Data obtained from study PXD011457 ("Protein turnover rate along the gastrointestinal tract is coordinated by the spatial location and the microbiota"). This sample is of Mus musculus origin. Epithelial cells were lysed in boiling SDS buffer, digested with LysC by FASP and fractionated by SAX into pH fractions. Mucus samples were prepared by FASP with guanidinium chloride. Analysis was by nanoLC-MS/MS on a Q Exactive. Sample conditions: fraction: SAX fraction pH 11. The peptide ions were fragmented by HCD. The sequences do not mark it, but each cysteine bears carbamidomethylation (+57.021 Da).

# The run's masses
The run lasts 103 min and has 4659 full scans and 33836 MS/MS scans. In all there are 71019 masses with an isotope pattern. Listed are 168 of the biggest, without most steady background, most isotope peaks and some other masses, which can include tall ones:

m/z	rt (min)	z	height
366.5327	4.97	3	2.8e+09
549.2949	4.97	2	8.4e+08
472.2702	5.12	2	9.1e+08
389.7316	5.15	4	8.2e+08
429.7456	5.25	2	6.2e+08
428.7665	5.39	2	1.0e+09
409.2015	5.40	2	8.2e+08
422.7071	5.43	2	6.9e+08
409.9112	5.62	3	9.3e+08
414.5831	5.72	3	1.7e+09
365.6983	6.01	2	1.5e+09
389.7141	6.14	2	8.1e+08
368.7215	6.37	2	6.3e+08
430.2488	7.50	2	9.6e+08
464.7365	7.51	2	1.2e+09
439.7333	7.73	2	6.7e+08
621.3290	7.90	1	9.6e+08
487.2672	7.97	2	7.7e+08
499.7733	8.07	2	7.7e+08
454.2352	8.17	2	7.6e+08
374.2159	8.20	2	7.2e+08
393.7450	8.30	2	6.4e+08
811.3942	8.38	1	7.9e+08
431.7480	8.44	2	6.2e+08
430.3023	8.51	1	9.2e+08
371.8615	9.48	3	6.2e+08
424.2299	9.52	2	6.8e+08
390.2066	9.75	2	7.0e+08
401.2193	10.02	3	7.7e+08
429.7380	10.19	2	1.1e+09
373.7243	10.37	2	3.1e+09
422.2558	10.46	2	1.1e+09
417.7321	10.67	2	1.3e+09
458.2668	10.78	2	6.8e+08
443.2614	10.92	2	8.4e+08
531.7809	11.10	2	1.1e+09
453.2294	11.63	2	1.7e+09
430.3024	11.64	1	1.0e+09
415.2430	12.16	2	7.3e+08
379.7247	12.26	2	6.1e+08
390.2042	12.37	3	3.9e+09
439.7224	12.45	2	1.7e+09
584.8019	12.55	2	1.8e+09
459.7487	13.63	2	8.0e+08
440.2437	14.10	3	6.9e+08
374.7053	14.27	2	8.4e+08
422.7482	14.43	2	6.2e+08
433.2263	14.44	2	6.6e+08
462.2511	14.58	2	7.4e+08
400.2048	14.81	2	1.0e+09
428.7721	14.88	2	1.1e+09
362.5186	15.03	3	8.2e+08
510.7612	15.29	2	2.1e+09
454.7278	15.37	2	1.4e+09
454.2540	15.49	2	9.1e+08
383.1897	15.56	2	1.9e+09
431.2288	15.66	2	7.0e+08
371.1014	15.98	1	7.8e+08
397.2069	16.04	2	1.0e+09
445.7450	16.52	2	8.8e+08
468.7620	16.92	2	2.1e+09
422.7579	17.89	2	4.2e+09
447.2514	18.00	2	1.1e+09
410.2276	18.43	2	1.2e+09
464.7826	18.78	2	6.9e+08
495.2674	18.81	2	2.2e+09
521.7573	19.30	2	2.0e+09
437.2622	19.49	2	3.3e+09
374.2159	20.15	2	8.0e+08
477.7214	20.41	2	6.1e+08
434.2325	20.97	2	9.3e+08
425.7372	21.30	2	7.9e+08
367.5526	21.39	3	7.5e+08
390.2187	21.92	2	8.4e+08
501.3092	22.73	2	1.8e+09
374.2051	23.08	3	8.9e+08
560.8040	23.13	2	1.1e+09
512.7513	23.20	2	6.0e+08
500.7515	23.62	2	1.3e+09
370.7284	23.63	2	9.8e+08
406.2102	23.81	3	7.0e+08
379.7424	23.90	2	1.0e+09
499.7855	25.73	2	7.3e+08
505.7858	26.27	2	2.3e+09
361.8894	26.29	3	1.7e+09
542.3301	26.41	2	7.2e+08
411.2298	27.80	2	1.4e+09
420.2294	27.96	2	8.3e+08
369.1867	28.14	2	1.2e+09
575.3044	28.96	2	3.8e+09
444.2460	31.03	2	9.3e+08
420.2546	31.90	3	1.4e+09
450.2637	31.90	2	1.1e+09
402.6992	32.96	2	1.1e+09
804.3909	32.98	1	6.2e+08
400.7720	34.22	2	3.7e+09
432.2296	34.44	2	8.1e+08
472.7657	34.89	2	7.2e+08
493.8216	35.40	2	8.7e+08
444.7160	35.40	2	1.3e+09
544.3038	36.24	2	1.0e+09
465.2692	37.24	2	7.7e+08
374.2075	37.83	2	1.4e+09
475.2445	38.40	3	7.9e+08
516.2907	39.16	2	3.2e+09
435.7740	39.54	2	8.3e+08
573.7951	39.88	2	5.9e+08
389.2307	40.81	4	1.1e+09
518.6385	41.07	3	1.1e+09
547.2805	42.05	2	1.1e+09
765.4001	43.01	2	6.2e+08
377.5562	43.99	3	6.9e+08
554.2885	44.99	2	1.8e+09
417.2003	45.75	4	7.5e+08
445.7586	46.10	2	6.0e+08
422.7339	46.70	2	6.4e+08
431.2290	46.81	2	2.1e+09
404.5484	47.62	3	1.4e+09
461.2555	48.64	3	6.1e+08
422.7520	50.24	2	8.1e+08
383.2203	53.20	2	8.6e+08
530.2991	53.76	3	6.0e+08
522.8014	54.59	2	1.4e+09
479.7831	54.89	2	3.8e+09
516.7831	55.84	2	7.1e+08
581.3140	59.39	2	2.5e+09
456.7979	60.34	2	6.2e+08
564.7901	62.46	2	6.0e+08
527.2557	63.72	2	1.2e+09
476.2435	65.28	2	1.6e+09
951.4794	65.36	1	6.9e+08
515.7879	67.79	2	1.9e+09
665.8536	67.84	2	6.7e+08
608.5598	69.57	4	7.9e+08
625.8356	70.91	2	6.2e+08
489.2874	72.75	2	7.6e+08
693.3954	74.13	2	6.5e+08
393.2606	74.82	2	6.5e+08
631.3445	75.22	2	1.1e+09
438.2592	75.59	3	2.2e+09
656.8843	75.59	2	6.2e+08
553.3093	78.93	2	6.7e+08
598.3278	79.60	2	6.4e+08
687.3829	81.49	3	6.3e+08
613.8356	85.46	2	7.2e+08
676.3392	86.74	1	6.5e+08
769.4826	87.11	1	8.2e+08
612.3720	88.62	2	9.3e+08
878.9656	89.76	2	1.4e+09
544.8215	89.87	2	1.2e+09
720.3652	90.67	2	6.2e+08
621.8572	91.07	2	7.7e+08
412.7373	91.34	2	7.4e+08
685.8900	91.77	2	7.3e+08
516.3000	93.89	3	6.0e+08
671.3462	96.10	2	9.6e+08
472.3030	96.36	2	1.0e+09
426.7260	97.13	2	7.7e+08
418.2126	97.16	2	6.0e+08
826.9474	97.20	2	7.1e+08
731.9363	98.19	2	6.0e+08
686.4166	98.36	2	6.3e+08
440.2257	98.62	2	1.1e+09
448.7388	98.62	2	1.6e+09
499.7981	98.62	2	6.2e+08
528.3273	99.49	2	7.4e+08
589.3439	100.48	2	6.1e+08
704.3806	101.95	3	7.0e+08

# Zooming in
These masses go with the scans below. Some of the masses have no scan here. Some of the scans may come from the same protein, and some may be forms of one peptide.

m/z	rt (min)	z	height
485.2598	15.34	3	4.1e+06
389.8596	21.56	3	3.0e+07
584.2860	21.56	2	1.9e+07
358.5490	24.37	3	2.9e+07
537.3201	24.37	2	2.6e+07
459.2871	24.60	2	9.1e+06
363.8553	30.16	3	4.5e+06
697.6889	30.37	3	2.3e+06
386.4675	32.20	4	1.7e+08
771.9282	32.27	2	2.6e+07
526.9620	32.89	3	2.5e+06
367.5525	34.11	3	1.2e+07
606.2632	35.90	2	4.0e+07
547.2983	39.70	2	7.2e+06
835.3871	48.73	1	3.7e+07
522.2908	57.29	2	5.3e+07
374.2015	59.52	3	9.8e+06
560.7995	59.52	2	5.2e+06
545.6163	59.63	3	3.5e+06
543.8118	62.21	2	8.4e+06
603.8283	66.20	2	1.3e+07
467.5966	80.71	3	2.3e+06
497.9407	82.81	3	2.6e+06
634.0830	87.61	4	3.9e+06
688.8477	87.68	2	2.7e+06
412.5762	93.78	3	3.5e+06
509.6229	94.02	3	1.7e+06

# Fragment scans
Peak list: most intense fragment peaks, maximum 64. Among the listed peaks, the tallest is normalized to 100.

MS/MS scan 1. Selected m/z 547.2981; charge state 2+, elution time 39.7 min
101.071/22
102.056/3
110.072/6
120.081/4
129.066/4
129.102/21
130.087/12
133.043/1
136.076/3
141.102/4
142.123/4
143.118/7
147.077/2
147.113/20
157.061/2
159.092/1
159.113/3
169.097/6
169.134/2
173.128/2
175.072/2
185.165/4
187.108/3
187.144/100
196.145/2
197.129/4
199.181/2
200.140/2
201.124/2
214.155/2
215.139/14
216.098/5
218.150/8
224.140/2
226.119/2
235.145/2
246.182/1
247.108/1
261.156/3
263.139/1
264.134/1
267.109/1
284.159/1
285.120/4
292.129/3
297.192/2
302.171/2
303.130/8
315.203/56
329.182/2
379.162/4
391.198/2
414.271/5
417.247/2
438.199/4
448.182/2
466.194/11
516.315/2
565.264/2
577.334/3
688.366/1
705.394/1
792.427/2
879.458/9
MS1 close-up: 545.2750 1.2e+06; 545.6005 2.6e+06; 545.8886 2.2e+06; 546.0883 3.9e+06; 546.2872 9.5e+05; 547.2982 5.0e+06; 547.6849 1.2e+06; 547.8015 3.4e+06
Rank 1: TLSSQYVPAK
Conf.: secure
Could also be: -
Source protein: Uveal autoantigen with coiled-coil domains and ankyrin repeats (Uaca, Q8CGB3)
Peak identities:
147.113,y1
218.150,y2
315.203,y3
414.271,y4
577.334,y5
705.394,y6
792.427,y7
879.458,y8
215.139,b2
302.171,b3
129.102,y1-H2O
130.087,y1-NH3
200.140,y2-H2O
201.124,y2-NH3
297.192,y3-H2O
688.366,y6-NH3
197.129,b2-H2O
284.159,b3-H2O
187.144,a2
141.102,PA-CO internal
147.077,SS-CO internal
157.061,SS-H2O internal
169.097,PA internal
175.072,SS internal
216.098,SQ internal
235.145,YV-CO internal
263.139,YV internal
264.134,QY-CO internal
285.120,SSQ-H2O internal
292.129,QY internal
303.130,SSQ internal
379.162,SQY internal
391.198,QYV internal
466.194,SSQY internal
101.071,immonium Q
136.076,immonium Y

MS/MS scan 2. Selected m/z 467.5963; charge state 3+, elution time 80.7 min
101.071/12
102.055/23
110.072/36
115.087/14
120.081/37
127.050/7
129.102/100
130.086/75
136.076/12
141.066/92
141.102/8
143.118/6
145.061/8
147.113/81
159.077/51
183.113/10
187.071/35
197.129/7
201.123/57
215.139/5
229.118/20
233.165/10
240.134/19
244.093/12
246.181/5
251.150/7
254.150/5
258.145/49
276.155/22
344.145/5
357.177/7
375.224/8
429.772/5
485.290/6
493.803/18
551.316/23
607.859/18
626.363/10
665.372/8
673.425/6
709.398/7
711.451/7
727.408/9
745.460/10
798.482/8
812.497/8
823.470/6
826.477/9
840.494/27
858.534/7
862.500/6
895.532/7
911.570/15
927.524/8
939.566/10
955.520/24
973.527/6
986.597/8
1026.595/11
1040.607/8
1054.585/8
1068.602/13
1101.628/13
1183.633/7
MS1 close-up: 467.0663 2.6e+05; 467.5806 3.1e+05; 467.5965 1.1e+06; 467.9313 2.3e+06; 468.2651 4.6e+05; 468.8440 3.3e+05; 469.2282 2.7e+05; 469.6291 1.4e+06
Rank 1: ADLDQLRLTVEK
Conf.: secure
Could also be: -
Source protein: Inositol 1,4,5-trisphosphate-gated calcium channel ITPR2 (Itpr2, Q9Z329)
Peak identities:
147.113,y1
276.155,y2
375.224,y3
745.460,y6
858.534,y7
429.772,y7²⁺
986.597,y8
493.803,y8²⁺
1101.628,y9
551.316,y9²⁺
607.859,y10²⁺
665.372,y11²⁺
187.071,b2
129.102,y1-H2O
130.086,y1-NH3
258.145,y2-H2O
485.290,y8-NH3²⁺
159.077,a2
344.145,DLD internal
357.177,LDQ internal
101.071,immonium Q
102.055,immonium E

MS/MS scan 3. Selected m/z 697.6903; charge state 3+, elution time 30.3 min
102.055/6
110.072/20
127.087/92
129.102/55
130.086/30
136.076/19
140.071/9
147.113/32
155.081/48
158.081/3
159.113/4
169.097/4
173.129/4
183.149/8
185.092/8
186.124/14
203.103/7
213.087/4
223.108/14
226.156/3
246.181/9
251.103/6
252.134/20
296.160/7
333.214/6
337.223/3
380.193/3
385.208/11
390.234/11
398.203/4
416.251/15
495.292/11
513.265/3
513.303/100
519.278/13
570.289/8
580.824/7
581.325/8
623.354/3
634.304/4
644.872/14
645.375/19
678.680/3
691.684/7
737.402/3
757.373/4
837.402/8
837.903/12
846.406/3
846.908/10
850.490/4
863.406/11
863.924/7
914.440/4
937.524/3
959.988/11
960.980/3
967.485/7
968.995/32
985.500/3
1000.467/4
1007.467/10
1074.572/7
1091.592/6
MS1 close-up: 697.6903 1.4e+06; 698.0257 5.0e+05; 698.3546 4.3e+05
Rank 1: GPPLQQRNLSHTQDEGSVK
Conf.: secure
Could also be: -
Source protein: Uveal autoantigen with coiled-coil domains and ankyrin repeats (Uaca, Q8CGB3)
Peak identities:
147.113,y1
246.181,y2
333.214,y3
390.234,y4
519.278,y5
634.304,y6
863.406,y8
1000.467,y9
863.924,y15²⁺
968.995,y17²⁺
678.680,y18³⁺
155.081,b2
252.134,b3
1091.592,b10
129.102,y1-H2O
130.086,y1-NH3
959.988,y17-H2O²⁺
1074.572,b10-NH3
914.440,b17-H2O²⁺
127.087,a2
691.684,prec-H2O³⁺
737.402,PLQQRN internal
102.055,immonium E
110.072,immonium H

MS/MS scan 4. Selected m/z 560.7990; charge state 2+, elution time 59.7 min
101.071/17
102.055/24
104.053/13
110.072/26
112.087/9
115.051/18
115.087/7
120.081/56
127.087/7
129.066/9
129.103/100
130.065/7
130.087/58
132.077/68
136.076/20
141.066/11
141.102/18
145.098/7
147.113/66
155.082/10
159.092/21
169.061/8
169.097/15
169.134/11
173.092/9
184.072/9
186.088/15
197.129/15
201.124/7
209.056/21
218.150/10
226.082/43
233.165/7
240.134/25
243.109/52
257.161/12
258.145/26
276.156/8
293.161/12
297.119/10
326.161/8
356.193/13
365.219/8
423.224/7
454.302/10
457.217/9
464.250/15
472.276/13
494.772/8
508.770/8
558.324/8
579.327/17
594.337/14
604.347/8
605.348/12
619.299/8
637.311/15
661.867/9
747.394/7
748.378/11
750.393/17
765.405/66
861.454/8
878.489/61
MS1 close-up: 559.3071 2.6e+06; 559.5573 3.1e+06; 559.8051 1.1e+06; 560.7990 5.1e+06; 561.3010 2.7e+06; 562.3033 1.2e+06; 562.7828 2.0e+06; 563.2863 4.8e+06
Rank 1: NQLWRFEK
Conf.: secure
Could also be: -
Source protein: Polypeptide N-acetylgalactosaminyltransferase 4 (Galnt4, O08832)
Peak identities:
147.113,y1
276.156,y2
423.224,y3
579.327,y4
765.405,y5
878.489,y6
243.109,b2
356.193,b3
129.103,y1-H2O
130.087,y1-NH3
258.145,y2-H2O
747.394,y5-H2O
748.378,y5-NH3
861.454,y6-NH3
494.772,y7-H2O²⁺
226.082,b2-NH3
619.299,WRFE internal
101.071,immonium Q
102.055,immonium E
112.087,immonium R-NH3
120.081,immonium F
159.092,immonium W

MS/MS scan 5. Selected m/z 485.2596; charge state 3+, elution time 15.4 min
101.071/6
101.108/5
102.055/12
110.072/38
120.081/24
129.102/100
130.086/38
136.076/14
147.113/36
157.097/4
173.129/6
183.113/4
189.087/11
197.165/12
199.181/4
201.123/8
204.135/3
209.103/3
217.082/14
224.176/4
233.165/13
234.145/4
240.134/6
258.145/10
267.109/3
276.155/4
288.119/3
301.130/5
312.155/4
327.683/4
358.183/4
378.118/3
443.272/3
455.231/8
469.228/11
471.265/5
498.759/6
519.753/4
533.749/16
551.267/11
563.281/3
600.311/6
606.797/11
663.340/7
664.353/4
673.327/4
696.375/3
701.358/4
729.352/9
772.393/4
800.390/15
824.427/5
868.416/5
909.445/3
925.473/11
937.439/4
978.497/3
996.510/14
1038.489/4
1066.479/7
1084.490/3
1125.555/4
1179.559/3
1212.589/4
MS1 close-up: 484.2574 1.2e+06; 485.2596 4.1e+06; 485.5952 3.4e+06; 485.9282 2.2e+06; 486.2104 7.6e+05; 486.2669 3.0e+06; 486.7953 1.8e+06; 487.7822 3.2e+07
Rank 1: KLSEATQRYTEK
Conf.: secure
Could also be: -
Source protein: a variant or close relative of Uveal autoantigen with coiled-coil domains and ankyrin repeats (Uaca, Q8CGB3)
Peak identities:
147.113,y1
276.155,y2
696.375,y5
824.427,y6
925.473,y7
996.510,y8
498.759,y8²⁺
1125.555,y9
563.281,y9²⁺
1212.589,y10
606.797,y10²⁺
663.340,y11²⁺
129.102,y1-H2O
130.086,y1-NH3
258.145,y2-H2O
978.497,y8-H2O
224.176,b2-H2O
101.108,a1
288.119,SEA internal
101.071,immonium Q
102.055,immonium E
136.076,immonium Y

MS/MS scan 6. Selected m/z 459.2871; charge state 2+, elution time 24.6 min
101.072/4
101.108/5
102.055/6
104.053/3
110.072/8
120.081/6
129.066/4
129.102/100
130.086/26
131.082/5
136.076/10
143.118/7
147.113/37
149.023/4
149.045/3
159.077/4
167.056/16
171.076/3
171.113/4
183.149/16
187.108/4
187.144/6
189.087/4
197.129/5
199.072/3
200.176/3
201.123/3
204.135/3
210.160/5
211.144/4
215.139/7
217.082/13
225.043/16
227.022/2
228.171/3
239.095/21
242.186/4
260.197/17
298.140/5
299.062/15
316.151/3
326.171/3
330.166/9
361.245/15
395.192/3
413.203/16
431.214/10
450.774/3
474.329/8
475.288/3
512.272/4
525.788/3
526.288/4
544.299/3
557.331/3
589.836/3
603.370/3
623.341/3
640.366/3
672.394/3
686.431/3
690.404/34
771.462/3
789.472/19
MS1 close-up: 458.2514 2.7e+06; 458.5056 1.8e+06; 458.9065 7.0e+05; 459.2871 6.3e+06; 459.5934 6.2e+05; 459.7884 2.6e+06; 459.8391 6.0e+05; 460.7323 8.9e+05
Rank 1: KVSELTLK
Conf.: secure
Could also be: -
Source protein: Uveal autoantigen with coiled-coil domains and ankyrin repeats (Uaca, Q8CGB3)
Peak identities:
147.113,y1
260.197,y2
361.245,y3
474.329,y4
603.370,y5
690.404,y6
789.472,y7
228.171,b2
557.331,b5
771.462,b7
129.102,y1-H2O
130.086,y1-NH3
242.186,y2-H2O
672.394,y6-H2O
210.160,b2-H2O
211.144,b2-NH3
640.366,b6-H2O
101.108,a1
200.176,a2
450.774,prec-NH3²⁺
298.140,VSE-H2O internal
316.151,VSE internal
330.166,SEL internal
431.214,SELT internal
102.055,immonium E

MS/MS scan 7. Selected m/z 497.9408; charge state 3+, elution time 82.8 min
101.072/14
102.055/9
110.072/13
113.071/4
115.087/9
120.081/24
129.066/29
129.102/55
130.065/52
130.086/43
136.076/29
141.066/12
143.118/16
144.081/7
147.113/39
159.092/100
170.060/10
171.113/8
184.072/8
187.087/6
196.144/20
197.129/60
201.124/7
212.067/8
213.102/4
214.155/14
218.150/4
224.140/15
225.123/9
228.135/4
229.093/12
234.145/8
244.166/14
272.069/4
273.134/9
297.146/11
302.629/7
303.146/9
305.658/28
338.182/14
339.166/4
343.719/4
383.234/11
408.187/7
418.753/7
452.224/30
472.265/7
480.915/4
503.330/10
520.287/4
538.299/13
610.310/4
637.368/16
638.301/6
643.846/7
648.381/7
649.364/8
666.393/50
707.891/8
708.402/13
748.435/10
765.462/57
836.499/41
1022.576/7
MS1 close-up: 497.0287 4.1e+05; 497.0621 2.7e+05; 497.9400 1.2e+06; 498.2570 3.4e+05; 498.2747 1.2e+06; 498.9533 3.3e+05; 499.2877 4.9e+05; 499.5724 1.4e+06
Rank 1: QLNNWAVYRLSK
Conf.: secure
Could also be: -
Source protein: Structural maintenance of chromosomes flexible hinge domain-containing protein 1 (Smchd1, Q6P5D8)
Peak identities:
147.113,y1
234.145,y2
503.330,y4
666.393,y5
765.462,y6
383.234,y6²⁺
836.499,y7
418.753,y7²⁺
1022.576,y8
129.102,y1-H2O
130.086,y1-NH3
648.381,y5-H2O
649.364,y5-NH3
748.435,y6-NH3
224.140,b2-H2O
225.123,b2-NH3
338.182,b3-H2O
339.166,b3-NH3
452.224,b4-H2O
638.301,b5-H2O
101.072,a1
214.155,a2
143.118,AV-CO internal
171.113,AV internal
201.124,LS internal
228.135,LN internal
229.093,NN internal
520.287,YRLS internal
136.076,immonium Y
159.092,immonium W

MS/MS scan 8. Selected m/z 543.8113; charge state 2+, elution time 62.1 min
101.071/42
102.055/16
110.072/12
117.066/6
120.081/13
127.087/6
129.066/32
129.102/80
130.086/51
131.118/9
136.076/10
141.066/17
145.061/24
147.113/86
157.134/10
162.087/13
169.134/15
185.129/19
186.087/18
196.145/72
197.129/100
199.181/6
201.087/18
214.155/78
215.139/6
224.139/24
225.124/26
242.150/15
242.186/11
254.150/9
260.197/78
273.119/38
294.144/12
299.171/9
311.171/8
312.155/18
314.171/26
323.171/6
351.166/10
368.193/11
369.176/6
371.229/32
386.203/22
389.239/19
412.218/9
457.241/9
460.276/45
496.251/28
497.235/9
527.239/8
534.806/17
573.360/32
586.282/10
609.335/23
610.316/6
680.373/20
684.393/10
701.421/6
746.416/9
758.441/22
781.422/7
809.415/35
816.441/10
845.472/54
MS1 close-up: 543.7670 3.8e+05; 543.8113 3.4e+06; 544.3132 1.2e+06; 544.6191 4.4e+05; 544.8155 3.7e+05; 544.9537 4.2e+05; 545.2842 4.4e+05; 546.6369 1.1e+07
Rank 1: QLSGQLAELK
Conf.: secure
Could also be: -
Source protein: Inositol 1,4,5-trisphosphate-gated calcium channel ITPR2 (Itpr2, Q9Z329)
Peak identities:
147.113,y1
260.197,y2
389.239,y3
460.276,y4
573.360,y5
701.421,y6
758.441,y7
845.472,y8
242.150,b2
386.203,b4
129.102,y1-H2O
130.086,y1-NH3
242.186,y2-H2O
371.229,y3-H2O
684.393,y6-NH3
224.139,b2-H2O
225.124,b2-NH3
311.171,b3-H2O
312.155,b3-NH3
368.193,b4-H2O
369.176,b4-NH3
496.251,b5-H2O
497.235,b5-NH3
609.335,b6-H2O
610.316,b6-NH3
680.373,b7-H2O
809.415,b8-H2O
101.071,a1
214.155,a2
534.806,prec-H2O²⁺
117.066,SG-CO internal
145.061,SG internal
157.134,LA-CO internal
185.129,LA internal
186.087,GQ internal
201.087,AE internal
273.119,SGQ internal
299.171,GQL internal
314.171,LAE internal
102.055,immonium E

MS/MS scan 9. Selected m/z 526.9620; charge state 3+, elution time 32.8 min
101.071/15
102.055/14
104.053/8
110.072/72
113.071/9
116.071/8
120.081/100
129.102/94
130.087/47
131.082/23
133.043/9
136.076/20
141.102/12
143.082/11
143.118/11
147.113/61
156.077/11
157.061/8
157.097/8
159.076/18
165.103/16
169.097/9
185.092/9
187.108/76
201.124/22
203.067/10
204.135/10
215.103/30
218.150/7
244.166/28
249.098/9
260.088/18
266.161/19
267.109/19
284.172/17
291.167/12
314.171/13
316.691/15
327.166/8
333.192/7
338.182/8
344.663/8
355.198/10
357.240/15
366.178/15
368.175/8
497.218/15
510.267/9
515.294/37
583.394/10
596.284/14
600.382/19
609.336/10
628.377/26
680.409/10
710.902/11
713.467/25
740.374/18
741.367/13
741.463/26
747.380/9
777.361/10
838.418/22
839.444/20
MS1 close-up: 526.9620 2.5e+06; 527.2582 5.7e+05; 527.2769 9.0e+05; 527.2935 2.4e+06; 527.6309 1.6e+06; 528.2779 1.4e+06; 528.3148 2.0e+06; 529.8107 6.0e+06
Rank 1: ASSLRLLPSNQQHK
Conf.: secure
Could also be: -
Source protein: Structural maintenance of chromosomes flexible hinge domain-containing protein 1 (Smchd1, Q6P5D8)
Peak identities:
147.113,y1
284.172,y2
741.367,y6
838.418,y7
710.902,y12²⁺
159.076,b2
515.294,b5
628.377,b6
741.463,b7
129.102,y1-H2O
130.087,y1-NH3
266.161,y2-H2O
131.082,a2
600.382,a6
713.467,a7
101.071,immonium Q
110.072,immonium H
Likely co-fragmented peptide: DVVMVHEPK [z=2] - b2 215.103, y2 244.166, b3 314.171, y4 510.267, y5 609.336, y6 740.374, y7 839.444

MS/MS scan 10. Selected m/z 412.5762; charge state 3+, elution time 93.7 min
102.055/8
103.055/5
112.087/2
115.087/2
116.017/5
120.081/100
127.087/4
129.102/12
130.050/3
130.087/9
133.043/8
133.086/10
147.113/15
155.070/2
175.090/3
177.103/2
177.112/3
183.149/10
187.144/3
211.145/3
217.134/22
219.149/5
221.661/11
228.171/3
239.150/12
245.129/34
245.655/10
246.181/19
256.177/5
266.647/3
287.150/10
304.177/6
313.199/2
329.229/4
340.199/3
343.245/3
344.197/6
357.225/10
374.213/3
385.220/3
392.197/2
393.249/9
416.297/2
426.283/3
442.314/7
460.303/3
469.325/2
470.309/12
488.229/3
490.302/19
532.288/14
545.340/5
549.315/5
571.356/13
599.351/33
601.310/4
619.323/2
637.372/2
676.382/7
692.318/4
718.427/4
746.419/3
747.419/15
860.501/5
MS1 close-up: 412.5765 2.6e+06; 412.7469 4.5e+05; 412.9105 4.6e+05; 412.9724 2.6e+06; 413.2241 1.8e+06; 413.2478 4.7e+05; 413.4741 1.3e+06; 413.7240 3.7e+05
Rank 1: VRTLEFPFVK
Conf.: secure
Could also be: -
Source protein: Structural maintenance of chromosomes flexible hinge domain-containing protein 1 (Smchd1, Q6P5D8)
Peak identities:
147.113,y1
246.181,y2
393.249,y3
490.302,y4
245.655,y4²⁺
637.372,y5
256.177,b2
357.225,b3
470.309,b4
599.351,b5
746.419,b6
129.102,y1-H2O
130.087,y1-NH3
228.171,y2-H2O
239.150,b2-NH3
120.081,b2-NH3²⁺
340.199,b3-NH3
329.229,a3
442.314,a4
571.356,a5
718.427,a6
217.134,FP-CO internal
245.129,FP internal
344.197,PFV internal
392.197,FPF internal
102.055,immonium E
112.087,immonium R-NH3

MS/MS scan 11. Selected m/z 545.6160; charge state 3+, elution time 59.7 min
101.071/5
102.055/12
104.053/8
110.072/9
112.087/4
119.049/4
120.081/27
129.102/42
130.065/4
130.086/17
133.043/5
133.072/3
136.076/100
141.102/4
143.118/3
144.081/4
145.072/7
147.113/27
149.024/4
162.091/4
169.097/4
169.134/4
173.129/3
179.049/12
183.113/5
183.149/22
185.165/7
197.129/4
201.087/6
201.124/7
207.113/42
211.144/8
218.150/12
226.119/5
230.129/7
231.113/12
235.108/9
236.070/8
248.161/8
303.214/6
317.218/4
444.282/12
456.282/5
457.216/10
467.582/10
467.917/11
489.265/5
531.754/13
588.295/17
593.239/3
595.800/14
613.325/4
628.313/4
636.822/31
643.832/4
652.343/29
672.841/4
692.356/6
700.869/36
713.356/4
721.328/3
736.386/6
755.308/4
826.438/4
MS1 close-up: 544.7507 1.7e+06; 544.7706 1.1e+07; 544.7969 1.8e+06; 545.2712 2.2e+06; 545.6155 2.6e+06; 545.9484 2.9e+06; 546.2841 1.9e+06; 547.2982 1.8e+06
Rank 1: YAPLARLEECERK
Conf.: secure
Could also be: -
Source protein: Uveal autoantigen with coiled-coil domains and ankyrin repeats (Uaca, Q8CGB3)
Peak identities:
147.113,y1
303.214,y2
721.328,y5
595.800,y9²⁺
652.343,y10²⁺
700.869,y11²⁺
467.582,y11³⁺
736.386,y12²⁺
235.108,b2
129.102,y1-H2O
130.086,y1-NH3
643.832,y10-NH3²⁺
692.356,y11-NH3²⁺
207.113,a2
141.102,AP-CO internal
169.097,AP internal
183.149,PL-CO internal
211.144,PL internal
102.055,immonium E
112.087,immonium R-NH3
133.043,immonium C(cam)
136.076,immonium Y
467.917,y11³⁺ iso1

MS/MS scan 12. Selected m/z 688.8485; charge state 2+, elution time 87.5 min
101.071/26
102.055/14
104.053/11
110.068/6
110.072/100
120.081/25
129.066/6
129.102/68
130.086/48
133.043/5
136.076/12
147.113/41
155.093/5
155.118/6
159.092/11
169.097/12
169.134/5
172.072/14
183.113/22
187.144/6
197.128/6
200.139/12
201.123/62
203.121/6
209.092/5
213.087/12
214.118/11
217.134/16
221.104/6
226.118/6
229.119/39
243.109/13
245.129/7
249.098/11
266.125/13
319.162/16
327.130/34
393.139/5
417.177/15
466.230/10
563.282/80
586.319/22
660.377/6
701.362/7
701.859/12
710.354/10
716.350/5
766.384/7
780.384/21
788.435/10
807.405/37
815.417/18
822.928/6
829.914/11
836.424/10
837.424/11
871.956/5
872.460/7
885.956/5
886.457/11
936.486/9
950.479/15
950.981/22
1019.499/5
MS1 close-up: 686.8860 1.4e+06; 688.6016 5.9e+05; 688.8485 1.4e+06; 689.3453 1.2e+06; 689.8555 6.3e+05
Rank 1: EVVNQPFPFGDK
Conf.: secure
Could also be: -
Source protein: Inositol 1,4,5-trisphosphate-gated calcium channel ITPR2 (Itpr2, Q9Z329)
Peak identities:
147.113,y1
319.162,y3
466.230,y4
563.282,y5
710.354,y6
807.405,y7
229.119,b2
129.102,y1-H2O
130.086,y1-NH3
102.055,a1
201.123,a2
417.177,PFGD internal
101.071,immonium Q
120.081,immonium F

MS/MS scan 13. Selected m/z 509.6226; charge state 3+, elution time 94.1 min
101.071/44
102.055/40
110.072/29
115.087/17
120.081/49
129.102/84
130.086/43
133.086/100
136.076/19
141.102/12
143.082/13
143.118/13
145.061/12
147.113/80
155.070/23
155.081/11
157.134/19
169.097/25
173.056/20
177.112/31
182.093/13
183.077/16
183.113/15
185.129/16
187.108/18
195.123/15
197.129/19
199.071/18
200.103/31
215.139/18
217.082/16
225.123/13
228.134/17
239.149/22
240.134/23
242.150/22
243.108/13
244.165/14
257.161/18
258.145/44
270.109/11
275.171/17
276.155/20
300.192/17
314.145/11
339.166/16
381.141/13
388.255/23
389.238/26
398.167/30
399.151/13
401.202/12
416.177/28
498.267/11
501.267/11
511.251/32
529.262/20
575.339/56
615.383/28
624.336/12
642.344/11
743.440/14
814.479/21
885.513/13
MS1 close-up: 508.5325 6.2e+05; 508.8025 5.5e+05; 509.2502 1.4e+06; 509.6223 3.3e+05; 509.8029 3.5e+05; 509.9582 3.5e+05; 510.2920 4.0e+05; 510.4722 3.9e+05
Rank 1: QASEILAAQNLLQK
Conf.: secure
Could also be: -
Source protein: Uveal autoantigen with coiled-coil domains and ankyrin repeats (Uaca, Q8CGB3)
Peak identities:
147.113,y1
275.171,y2
388.255,y3
615.383,y5
743.440,y6
814.479,y7
885.513,y8
200.103,b2
416.177,b4
529.262,b5
642.344,b6
129.102,y1-H2O
130.086,y1-NH3
257.161,y2-H2O
258.145,y2-NH3
182.093,b2-H2O
183.077,b2-NH3
270.109,b3-NH3
398.167,b4-H2O
399.151,b4-NH3
511.251,b5-H2O
624.336,b6-H2O
101.071,a1
501.267,a5
314.145,AQN internal
401.202,ASEI internal
102.055,immonium E

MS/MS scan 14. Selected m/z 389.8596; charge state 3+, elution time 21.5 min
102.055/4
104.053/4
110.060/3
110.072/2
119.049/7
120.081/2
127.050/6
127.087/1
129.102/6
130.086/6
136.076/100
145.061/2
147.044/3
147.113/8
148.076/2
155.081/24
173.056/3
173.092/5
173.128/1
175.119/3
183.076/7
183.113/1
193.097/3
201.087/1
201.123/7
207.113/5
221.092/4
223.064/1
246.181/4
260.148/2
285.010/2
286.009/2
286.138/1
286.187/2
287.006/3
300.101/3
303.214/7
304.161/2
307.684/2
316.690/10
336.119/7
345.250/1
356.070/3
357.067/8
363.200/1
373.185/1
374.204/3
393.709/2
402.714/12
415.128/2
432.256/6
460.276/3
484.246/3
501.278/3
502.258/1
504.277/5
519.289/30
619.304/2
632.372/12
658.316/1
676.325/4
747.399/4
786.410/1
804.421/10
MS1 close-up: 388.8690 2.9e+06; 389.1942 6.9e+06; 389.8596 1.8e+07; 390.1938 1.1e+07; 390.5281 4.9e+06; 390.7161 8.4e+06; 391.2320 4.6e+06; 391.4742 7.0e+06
Rank 1: EAYGDLSERK
Conf.: secure
Could also be: -
Source protein: Polypeptide N-acetylgalactosaminyltransferase 4 (Galnt4, O08832)
Peak identities:
147.113,y1
303.214,y2
432.256,y3
519.289,y4
260.148,y4²⁺
632.372,y5
316.690,y5²⁺
747.399,y6
374.204,y6²⁺
804.421,y7
402.714,y7²⁺
484.246,y8²⁺
201.087,b2
129.102,y1-H2O
130.086,y1-NH3
286.187,y2-NH3
501.278,y4-H2O
502.258,y4-NH3
307.684,y5-H2O²⁺
786.410,y7-H2O
393.709,y7-H2O²⁺
183.076,b2-H2O
102.055,a1
173.092,a2
145.061,GD-CO internal
173.056,GD internal
173.128,LS-CO internal
183.113,LS-H2O internal
193.097,YG-CO internal
201.123,LS internal
221.092,YG internal
286.138,GDL internal
336.119,YGD internal
373.185,SER internal
136.076,immonium Y

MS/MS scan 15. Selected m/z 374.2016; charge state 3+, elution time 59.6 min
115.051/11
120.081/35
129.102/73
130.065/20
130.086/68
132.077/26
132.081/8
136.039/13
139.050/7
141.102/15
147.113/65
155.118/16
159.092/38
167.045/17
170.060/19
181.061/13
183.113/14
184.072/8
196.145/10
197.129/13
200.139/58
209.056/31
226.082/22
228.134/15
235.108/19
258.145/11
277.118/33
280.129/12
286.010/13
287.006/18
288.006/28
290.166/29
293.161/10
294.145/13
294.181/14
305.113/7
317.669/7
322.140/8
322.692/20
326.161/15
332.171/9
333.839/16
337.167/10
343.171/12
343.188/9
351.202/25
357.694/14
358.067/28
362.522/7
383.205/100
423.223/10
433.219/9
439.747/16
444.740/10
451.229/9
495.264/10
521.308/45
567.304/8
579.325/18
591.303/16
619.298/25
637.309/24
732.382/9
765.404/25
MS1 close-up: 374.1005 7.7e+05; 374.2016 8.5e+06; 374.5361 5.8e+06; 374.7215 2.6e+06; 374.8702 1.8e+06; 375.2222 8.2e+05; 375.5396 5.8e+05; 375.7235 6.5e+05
Same neutral mass as scan 4, at another charge and at about the same time. Recurring here: scan 4's y1, y3, y4 and y5.
Rank 1: NQLWRFEK
Conf.: secure
Could also be: -
Source protein: Polypeptide N-acetylgalactosaminyltransferase 4 (Galnt4, O08832)
Peak identities:
147.113,y1
423.223,y3
579.325,y4
290.166,y4²⁺
765.404,y5
383.205,y5²⁺
439.747,y6²⁺
129.102,y1-H2O
130.086,y1-NH3
258.145,y2-H2O
495.264,y7-NH3²⁺
226.082,b2-NH3
433.219,RFE internal
619.298,WRFE internal
120.081,immonium F
159.092,immonium W

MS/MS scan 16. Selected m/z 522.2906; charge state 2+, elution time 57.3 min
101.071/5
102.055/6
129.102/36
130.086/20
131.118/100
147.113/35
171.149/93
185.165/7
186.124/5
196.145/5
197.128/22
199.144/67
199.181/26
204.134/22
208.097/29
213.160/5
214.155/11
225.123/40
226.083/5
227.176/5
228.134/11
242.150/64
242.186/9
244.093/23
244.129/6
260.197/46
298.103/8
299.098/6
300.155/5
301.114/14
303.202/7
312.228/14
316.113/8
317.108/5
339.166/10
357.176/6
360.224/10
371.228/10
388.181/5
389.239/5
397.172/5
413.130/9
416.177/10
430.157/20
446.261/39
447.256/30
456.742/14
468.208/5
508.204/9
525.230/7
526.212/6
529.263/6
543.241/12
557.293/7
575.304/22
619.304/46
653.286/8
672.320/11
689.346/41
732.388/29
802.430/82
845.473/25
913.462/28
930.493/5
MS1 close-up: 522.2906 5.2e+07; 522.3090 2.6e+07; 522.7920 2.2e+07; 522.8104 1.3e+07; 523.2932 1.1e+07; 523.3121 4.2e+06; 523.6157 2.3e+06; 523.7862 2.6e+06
Rank 1: LQLNEGELK
Conf.: secure
Could also be: -
Source protein: Polypeptide N-acetylgalactosaminyltransferase 4 (Galnt4, O08832)
Peak identities:
147.113,y1
260.197,y2
389.239,y3
446.261,y4
575.304,y5
689.346,y6
802.430,y7
930.493,y8
242.150,b2
129.102,y1-H2O
130.086,y1-NH3
242.186,y2-H2O
371.228,y3-H2O
557.293,y5-H2O
672.320,y6-NH3
913.462,y8-NH3
456.742,y8-H2O²⁺
225.123,b2-NH3
214.155,a2
298.103,EGE-H2O internal
300.155,GEL internal
301.114,NEG internal
316.113,EGE internal
339.166,LNE-H2O internal
357.176,LNE internal
430.157,NEGE internal
101.071,immonium Q
102.055,immonium E
Likely co-fragmented peptide: VVLIGDSGVGK [z=2] - b2 199.144, y2 204.134, y3 303.202, b3 312.228, y4 360.224, y5 447.256, y7 619.304, y8 732.388, y9 845.473

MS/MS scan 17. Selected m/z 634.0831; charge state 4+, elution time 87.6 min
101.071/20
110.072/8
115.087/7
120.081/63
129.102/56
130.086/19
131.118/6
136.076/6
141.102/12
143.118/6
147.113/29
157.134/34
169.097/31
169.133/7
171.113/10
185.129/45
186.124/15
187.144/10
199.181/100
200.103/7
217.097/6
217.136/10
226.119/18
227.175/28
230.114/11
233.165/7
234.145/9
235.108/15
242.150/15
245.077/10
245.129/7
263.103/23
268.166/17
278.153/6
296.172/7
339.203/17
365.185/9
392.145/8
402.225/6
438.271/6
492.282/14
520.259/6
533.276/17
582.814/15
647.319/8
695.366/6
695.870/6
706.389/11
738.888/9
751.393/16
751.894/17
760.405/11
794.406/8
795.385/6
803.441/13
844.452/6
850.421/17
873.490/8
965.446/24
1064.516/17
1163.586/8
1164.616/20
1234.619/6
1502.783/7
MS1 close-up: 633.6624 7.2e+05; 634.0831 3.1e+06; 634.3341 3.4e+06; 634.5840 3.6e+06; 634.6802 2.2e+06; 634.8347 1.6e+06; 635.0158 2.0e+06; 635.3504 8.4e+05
Rank 1: LLFDETQGKPAVAVVDNGRGMTSK
Conf.: probable
Could also be: -
Source protein: Structural maintenance of chromosomes flexible hinge domain-containing protein 1 (Smchd1, Q6P5D8)
Peak identities:
147.113,y1
234.145,y2
850.421,y8
965.446,y9
1064.516,y10
1163.586,y11
1234.619,y12
751.393,y15²⁺
227.175,b2
129.102,y1-H2O
130.086,y1-NH3
199.181,a2
242.150,AVA internal
268.166,PAV internal
339.203,PAVA internal
392.145,FDE internal
438.271,PAVAV internal
101.071,immonium Q
120.081,immonium F
751.894,y15²⁺ iso1
Likely co-fragmented peptide: IALQSPQPGHIINPASMK [z=3] - b2 185.129, y2 278.153, y3 365.185, y5 533.276, y6 647.319, y7 760.405, y8 873.490, y11 1164.616

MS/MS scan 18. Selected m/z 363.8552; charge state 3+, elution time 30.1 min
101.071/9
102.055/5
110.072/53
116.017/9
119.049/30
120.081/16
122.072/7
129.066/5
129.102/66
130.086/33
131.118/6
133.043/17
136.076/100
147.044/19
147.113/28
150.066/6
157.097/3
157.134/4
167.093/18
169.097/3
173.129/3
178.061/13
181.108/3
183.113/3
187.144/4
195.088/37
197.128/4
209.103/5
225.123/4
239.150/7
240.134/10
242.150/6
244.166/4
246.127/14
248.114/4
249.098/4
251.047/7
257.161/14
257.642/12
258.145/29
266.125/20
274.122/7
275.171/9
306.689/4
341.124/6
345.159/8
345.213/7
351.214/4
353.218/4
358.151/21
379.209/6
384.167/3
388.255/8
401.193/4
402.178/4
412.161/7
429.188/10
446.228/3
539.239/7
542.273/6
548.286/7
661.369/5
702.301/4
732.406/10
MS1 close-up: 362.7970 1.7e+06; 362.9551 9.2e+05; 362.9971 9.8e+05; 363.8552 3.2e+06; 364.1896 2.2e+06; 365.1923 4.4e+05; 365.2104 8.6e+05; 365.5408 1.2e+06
Rank 1: YGHALCLQK
Conf.: secure
Could also be: -
Source protein: Uveal autoantigen with coiled-coil domains and ankyrin repeats (Uaca, Q8CGB3)
Peak identities:
147.113,y1
275.171,y2
388.255,y3
548.286,y4
661.369,y5
732.406,y6
358.151,b3
429.188,b4
542.273,b5
702.301,b6
129.102,y1-H2O
130.086,y1-NH3
257.161,y2-H2O
258.145,y2-NH3
401.193,a4
167.093,GH-CO internal
181.108,HA-CO internal
195.088,GH internal
209.103,HA internal
242.150,LQ internal
246.127,LC-CO internal
266.125,GHA internal
274.122,LC internal
345.159,ALC internal
379.209,GHAL internal
402.178,CLQ internal
101.071,immonium Q
110.072,immonium H
133.043,immonium C(cam)
136.076,immonium Y

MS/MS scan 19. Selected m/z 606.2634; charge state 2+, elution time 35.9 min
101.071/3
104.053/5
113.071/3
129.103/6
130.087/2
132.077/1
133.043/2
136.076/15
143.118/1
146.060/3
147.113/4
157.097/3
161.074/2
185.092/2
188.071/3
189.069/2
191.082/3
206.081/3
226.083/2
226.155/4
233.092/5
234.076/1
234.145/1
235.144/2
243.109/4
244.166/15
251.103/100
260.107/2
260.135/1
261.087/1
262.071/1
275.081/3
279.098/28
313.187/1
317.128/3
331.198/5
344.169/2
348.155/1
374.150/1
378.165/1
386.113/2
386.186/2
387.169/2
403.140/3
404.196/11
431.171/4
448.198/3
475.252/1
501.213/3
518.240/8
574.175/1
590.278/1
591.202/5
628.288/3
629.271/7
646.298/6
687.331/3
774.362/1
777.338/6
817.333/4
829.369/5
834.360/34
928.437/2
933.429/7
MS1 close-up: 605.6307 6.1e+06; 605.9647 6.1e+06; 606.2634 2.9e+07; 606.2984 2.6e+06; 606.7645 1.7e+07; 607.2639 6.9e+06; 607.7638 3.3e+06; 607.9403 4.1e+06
Rank 1: DYVGMQNCPK
Conf.: secure
Could also be: -
Source protein: Polypeptide N-acetylgalactosaminyltransferase 4 (Galnt4, O08832)
Peak identities:
147.113,y1
244.166,y2
404.196,y3
518.240,y4
646.298,y5
777.338,y6
834.360,y7
933.429,y8
279.098,b2
378.165,b3
129.103,y1-H2O
130.087,y1-NH3
226.155,y2-H2O
386.186,y3-H2O
387.169,y3-NH3
501.213,y4-NH3
629.271,y5-NH3
817.333,y7-NH3
261.087,b2-H2O
251.103,a2
157.097,VG internal
161.074,GM-CO internal
189.069,GM internal
243.109,QN internal
260.107,MQ internal
275.081,NC internal
317.128,GMQ internal
374.150,MQN internal
403.140,QNC internal
431.171,GMQN internal
101.071,immonium Q
104.053,immonium M
133.043,immonium C(cam)
136.076,immonium Y

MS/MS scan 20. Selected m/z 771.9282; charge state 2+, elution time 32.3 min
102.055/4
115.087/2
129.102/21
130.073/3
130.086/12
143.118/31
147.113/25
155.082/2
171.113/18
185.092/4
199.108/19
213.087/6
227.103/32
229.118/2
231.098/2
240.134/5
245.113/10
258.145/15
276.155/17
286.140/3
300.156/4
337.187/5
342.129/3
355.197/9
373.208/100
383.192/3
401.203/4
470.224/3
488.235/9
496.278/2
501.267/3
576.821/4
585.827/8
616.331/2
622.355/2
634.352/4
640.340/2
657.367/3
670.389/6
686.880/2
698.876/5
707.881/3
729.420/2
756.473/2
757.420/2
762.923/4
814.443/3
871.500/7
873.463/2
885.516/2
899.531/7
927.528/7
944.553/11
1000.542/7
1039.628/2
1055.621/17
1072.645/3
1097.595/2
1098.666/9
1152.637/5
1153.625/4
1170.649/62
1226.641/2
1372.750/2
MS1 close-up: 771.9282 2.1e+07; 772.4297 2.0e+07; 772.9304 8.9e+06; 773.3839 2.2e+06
Rank 1: AVETIRSGLKDPEK
Conf.: secure
Could also be: -
Source protein: D-beta-hydroxybutyrate dehydrogenase, mitochondrial (Bdh1, Q80XN0)
Peak identities:
147.113,y1
276.155,y2
373.208,y3
488.235,y4
616.331,y5
729.420,y6
873.463,y8
622.355,y11²⁺
1372.750,y12
686.880,y12²⁺
171.113,b2
300.156,b3
401.203,b4
670.389,b6
757.420,b7
814.443,b8
927.528,b9
1055.621,b10
1170.649,b11
585.827,b11²⁺
634.352,b12²⁺
698.876,b13²⁺
129.102,y1-H2O
130.086,y1-NH3
258.145,y2-H2O
355.197,y3-H2O
470.224,y4-H2O
383.192,b4-H2O
496.278,b5-H2O
1152.637,b11-H2O
1153.625,b11-NH3
576.821,b11-H2O²⁺
143.118,a2
899.531,a9
762.923,prec-H2O²⁺
185.092,DP-CO internal
199.108,PE-CO internal
213.087,DP internal
227.103,PE internal
229.118,VE internal
231.098,ET internal
342.129,DPE internal
102.055,immonium E

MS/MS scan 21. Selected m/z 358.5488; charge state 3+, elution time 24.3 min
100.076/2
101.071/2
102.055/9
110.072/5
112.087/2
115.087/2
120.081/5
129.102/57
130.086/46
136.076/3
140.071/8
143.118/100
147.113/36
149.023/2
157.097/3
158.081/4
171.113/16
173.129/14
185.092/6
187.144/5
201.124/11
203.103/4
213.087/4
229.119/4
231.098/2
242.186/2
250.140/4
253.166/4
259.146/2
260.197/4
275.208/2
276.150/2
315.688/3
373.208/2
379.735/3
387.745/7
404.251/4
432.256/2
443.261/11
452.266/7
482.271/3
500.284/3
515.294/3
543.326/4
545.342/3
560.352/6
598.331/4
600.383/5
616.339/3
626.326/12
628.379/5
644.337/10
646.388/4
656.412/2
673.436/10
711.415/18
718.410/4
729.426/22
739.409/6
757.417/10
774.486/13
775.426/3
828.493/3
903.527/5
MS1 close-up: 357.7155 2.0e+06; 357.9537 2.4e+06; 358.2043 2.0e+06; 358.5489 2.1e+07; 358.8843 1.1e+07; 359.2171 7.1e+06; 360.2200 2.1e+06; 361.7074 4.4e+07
Compared with scan 20, this peptide measures about 469.22 Da lighter. The peaks in common include scan 20's b2, b7 and y1. Moved by the same mass, divided by the ion's charge: scan 20's y6 to 260.197 (y2 here), y8 to 404.251 (y4 here), y11²⁺ to 387.745 (y7²⁺ here), y12 to 903.527 (y8 here), y12²⁺ to 452.266 (y8²⁺ here).
Rank 1: AVETIRSGLK
Conf.: secure
Could also be: -
Source protein: D-beta-hydroxybutyrate dehydrogenase, mitochondrial (Bdh1, Q80XN0)
Peak identities:
147.113,y1
260.197,y2
404.251,y4
560.352,y5
673.436,y6
774.486,y7
387.745,y7²⁺
903.527,y8
452.266,y8²⁺
171.113,b2
757.417,b7
129.102,y1-H2O
130.086,y1-NH3
242.186,y2-H2O
543.326,y5-NH3
656.412,y6-NH3
443.261,y8-H2O²⁺
739.409,b7-H2O
143.118,a2
729.426,a7
201.124,VE-CO internal
203.103,ET-CO internal
213.087,ET-H2O internal
229.119,VE internal
231.098,ET internal
500.284,ETIR internal
102.055,immonium E
112.087,immonium R-NH3

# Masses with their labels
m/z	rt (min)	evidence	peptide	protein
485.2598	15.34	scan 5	KLSEATQRYTEK	a variant or close relative of Uaca
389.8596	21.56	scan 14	EAYGDLSERK	Galnt4
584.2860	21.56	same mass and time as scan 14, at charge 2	EAYGDLSERK	Galnt4
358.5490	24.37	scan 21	AVETIRSGLK	Bdh1
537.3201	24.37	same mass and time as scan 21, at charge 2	AVETIRSGLK	Bdh1
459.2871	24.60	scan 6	KVSELTLK	Uaca
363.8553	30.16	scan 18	YGHALCLQK	Uaca
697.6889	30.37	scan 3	GPPLQQRNLSHTQDEGSVK	Uaca
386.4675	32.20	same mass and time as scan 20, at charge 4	AVETIRSGLKDPEK	Bdh1
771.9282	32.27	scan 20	AVETIRSGLKDPEK	Bdh1
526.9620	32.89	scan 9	ASSLRLLPSNQQHK	Smchd1
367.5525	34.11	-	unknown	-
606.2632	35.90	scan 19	DYVGMQNCPK	Galnt4
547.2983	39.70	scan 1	TLSSQYVPAK	Uaca
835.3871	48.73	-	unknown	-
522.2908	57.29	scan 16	LQLNEGELK	Galnt4
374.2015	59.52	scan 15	NQLWRFEK	Galnt4
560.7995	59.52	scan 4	NQLWRFEK	Galnt4
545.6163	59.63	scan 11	YAPLARLEECERK	Uaca
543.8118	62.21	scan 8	QLSGQLAELK	Itpr2
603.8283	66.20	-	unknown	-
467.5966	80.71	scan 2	ADLDQLRLTVEK	Itpr2
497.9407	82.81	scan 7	QLNNWAVYRLSK	Smchd1
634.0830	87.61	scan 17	LLFDETQGKPAVAVVDNGRGMTSK	Smchd1
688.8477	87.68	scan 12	EVVNQPFPFGDK	Itpr2
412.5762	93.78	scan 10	VRTLEFPFVK	Smchd1
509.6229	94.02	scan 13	QASEILAAQNLLQK	Uaca

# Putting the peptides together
- Scans 1, 3, 5, 6, 11, 13 and 18: 7 peptides of Uveal autoantigen with coiled-coil domains and ankyrin repeats (Uaca, Q8CGB3) or of its close relatives.
- Scans 2, 8 and 12: 3 peptides of Inositol 1,4,5-trisphosphate-gated calcium channel ITPR2 (Itpr2, Q9Z329). These scans cover residues 844-855, 1114-1125 and 2662-2671 of its 2701 residues.
- Scans 4, 14, 15, 16 and 19: 4 peptides of Polypeptide N-acetylgalactosaminyltransferase 4 (Galnt4, O08832). These scans cover residues 83-91, 404-413, 511-520 and 571-578 of its 578 residues.
- Scans 7, 9, 10 and 17: 4 peptides of Structural maintenance of chromosomes flexible hinge domain-containing protein 1 (Smchd1, Q6P5D8). These scans cover residues 169-204, 1306-1319 and 1559-1568 of its 2007 residues.
- Scans 20 and 21: 2 peptides of D-beta-hydroxybutyrate dehydrogenase, mitochondrial (Bdh1, Q80XN0). These scans cover residues 123-136 of its 343 residues.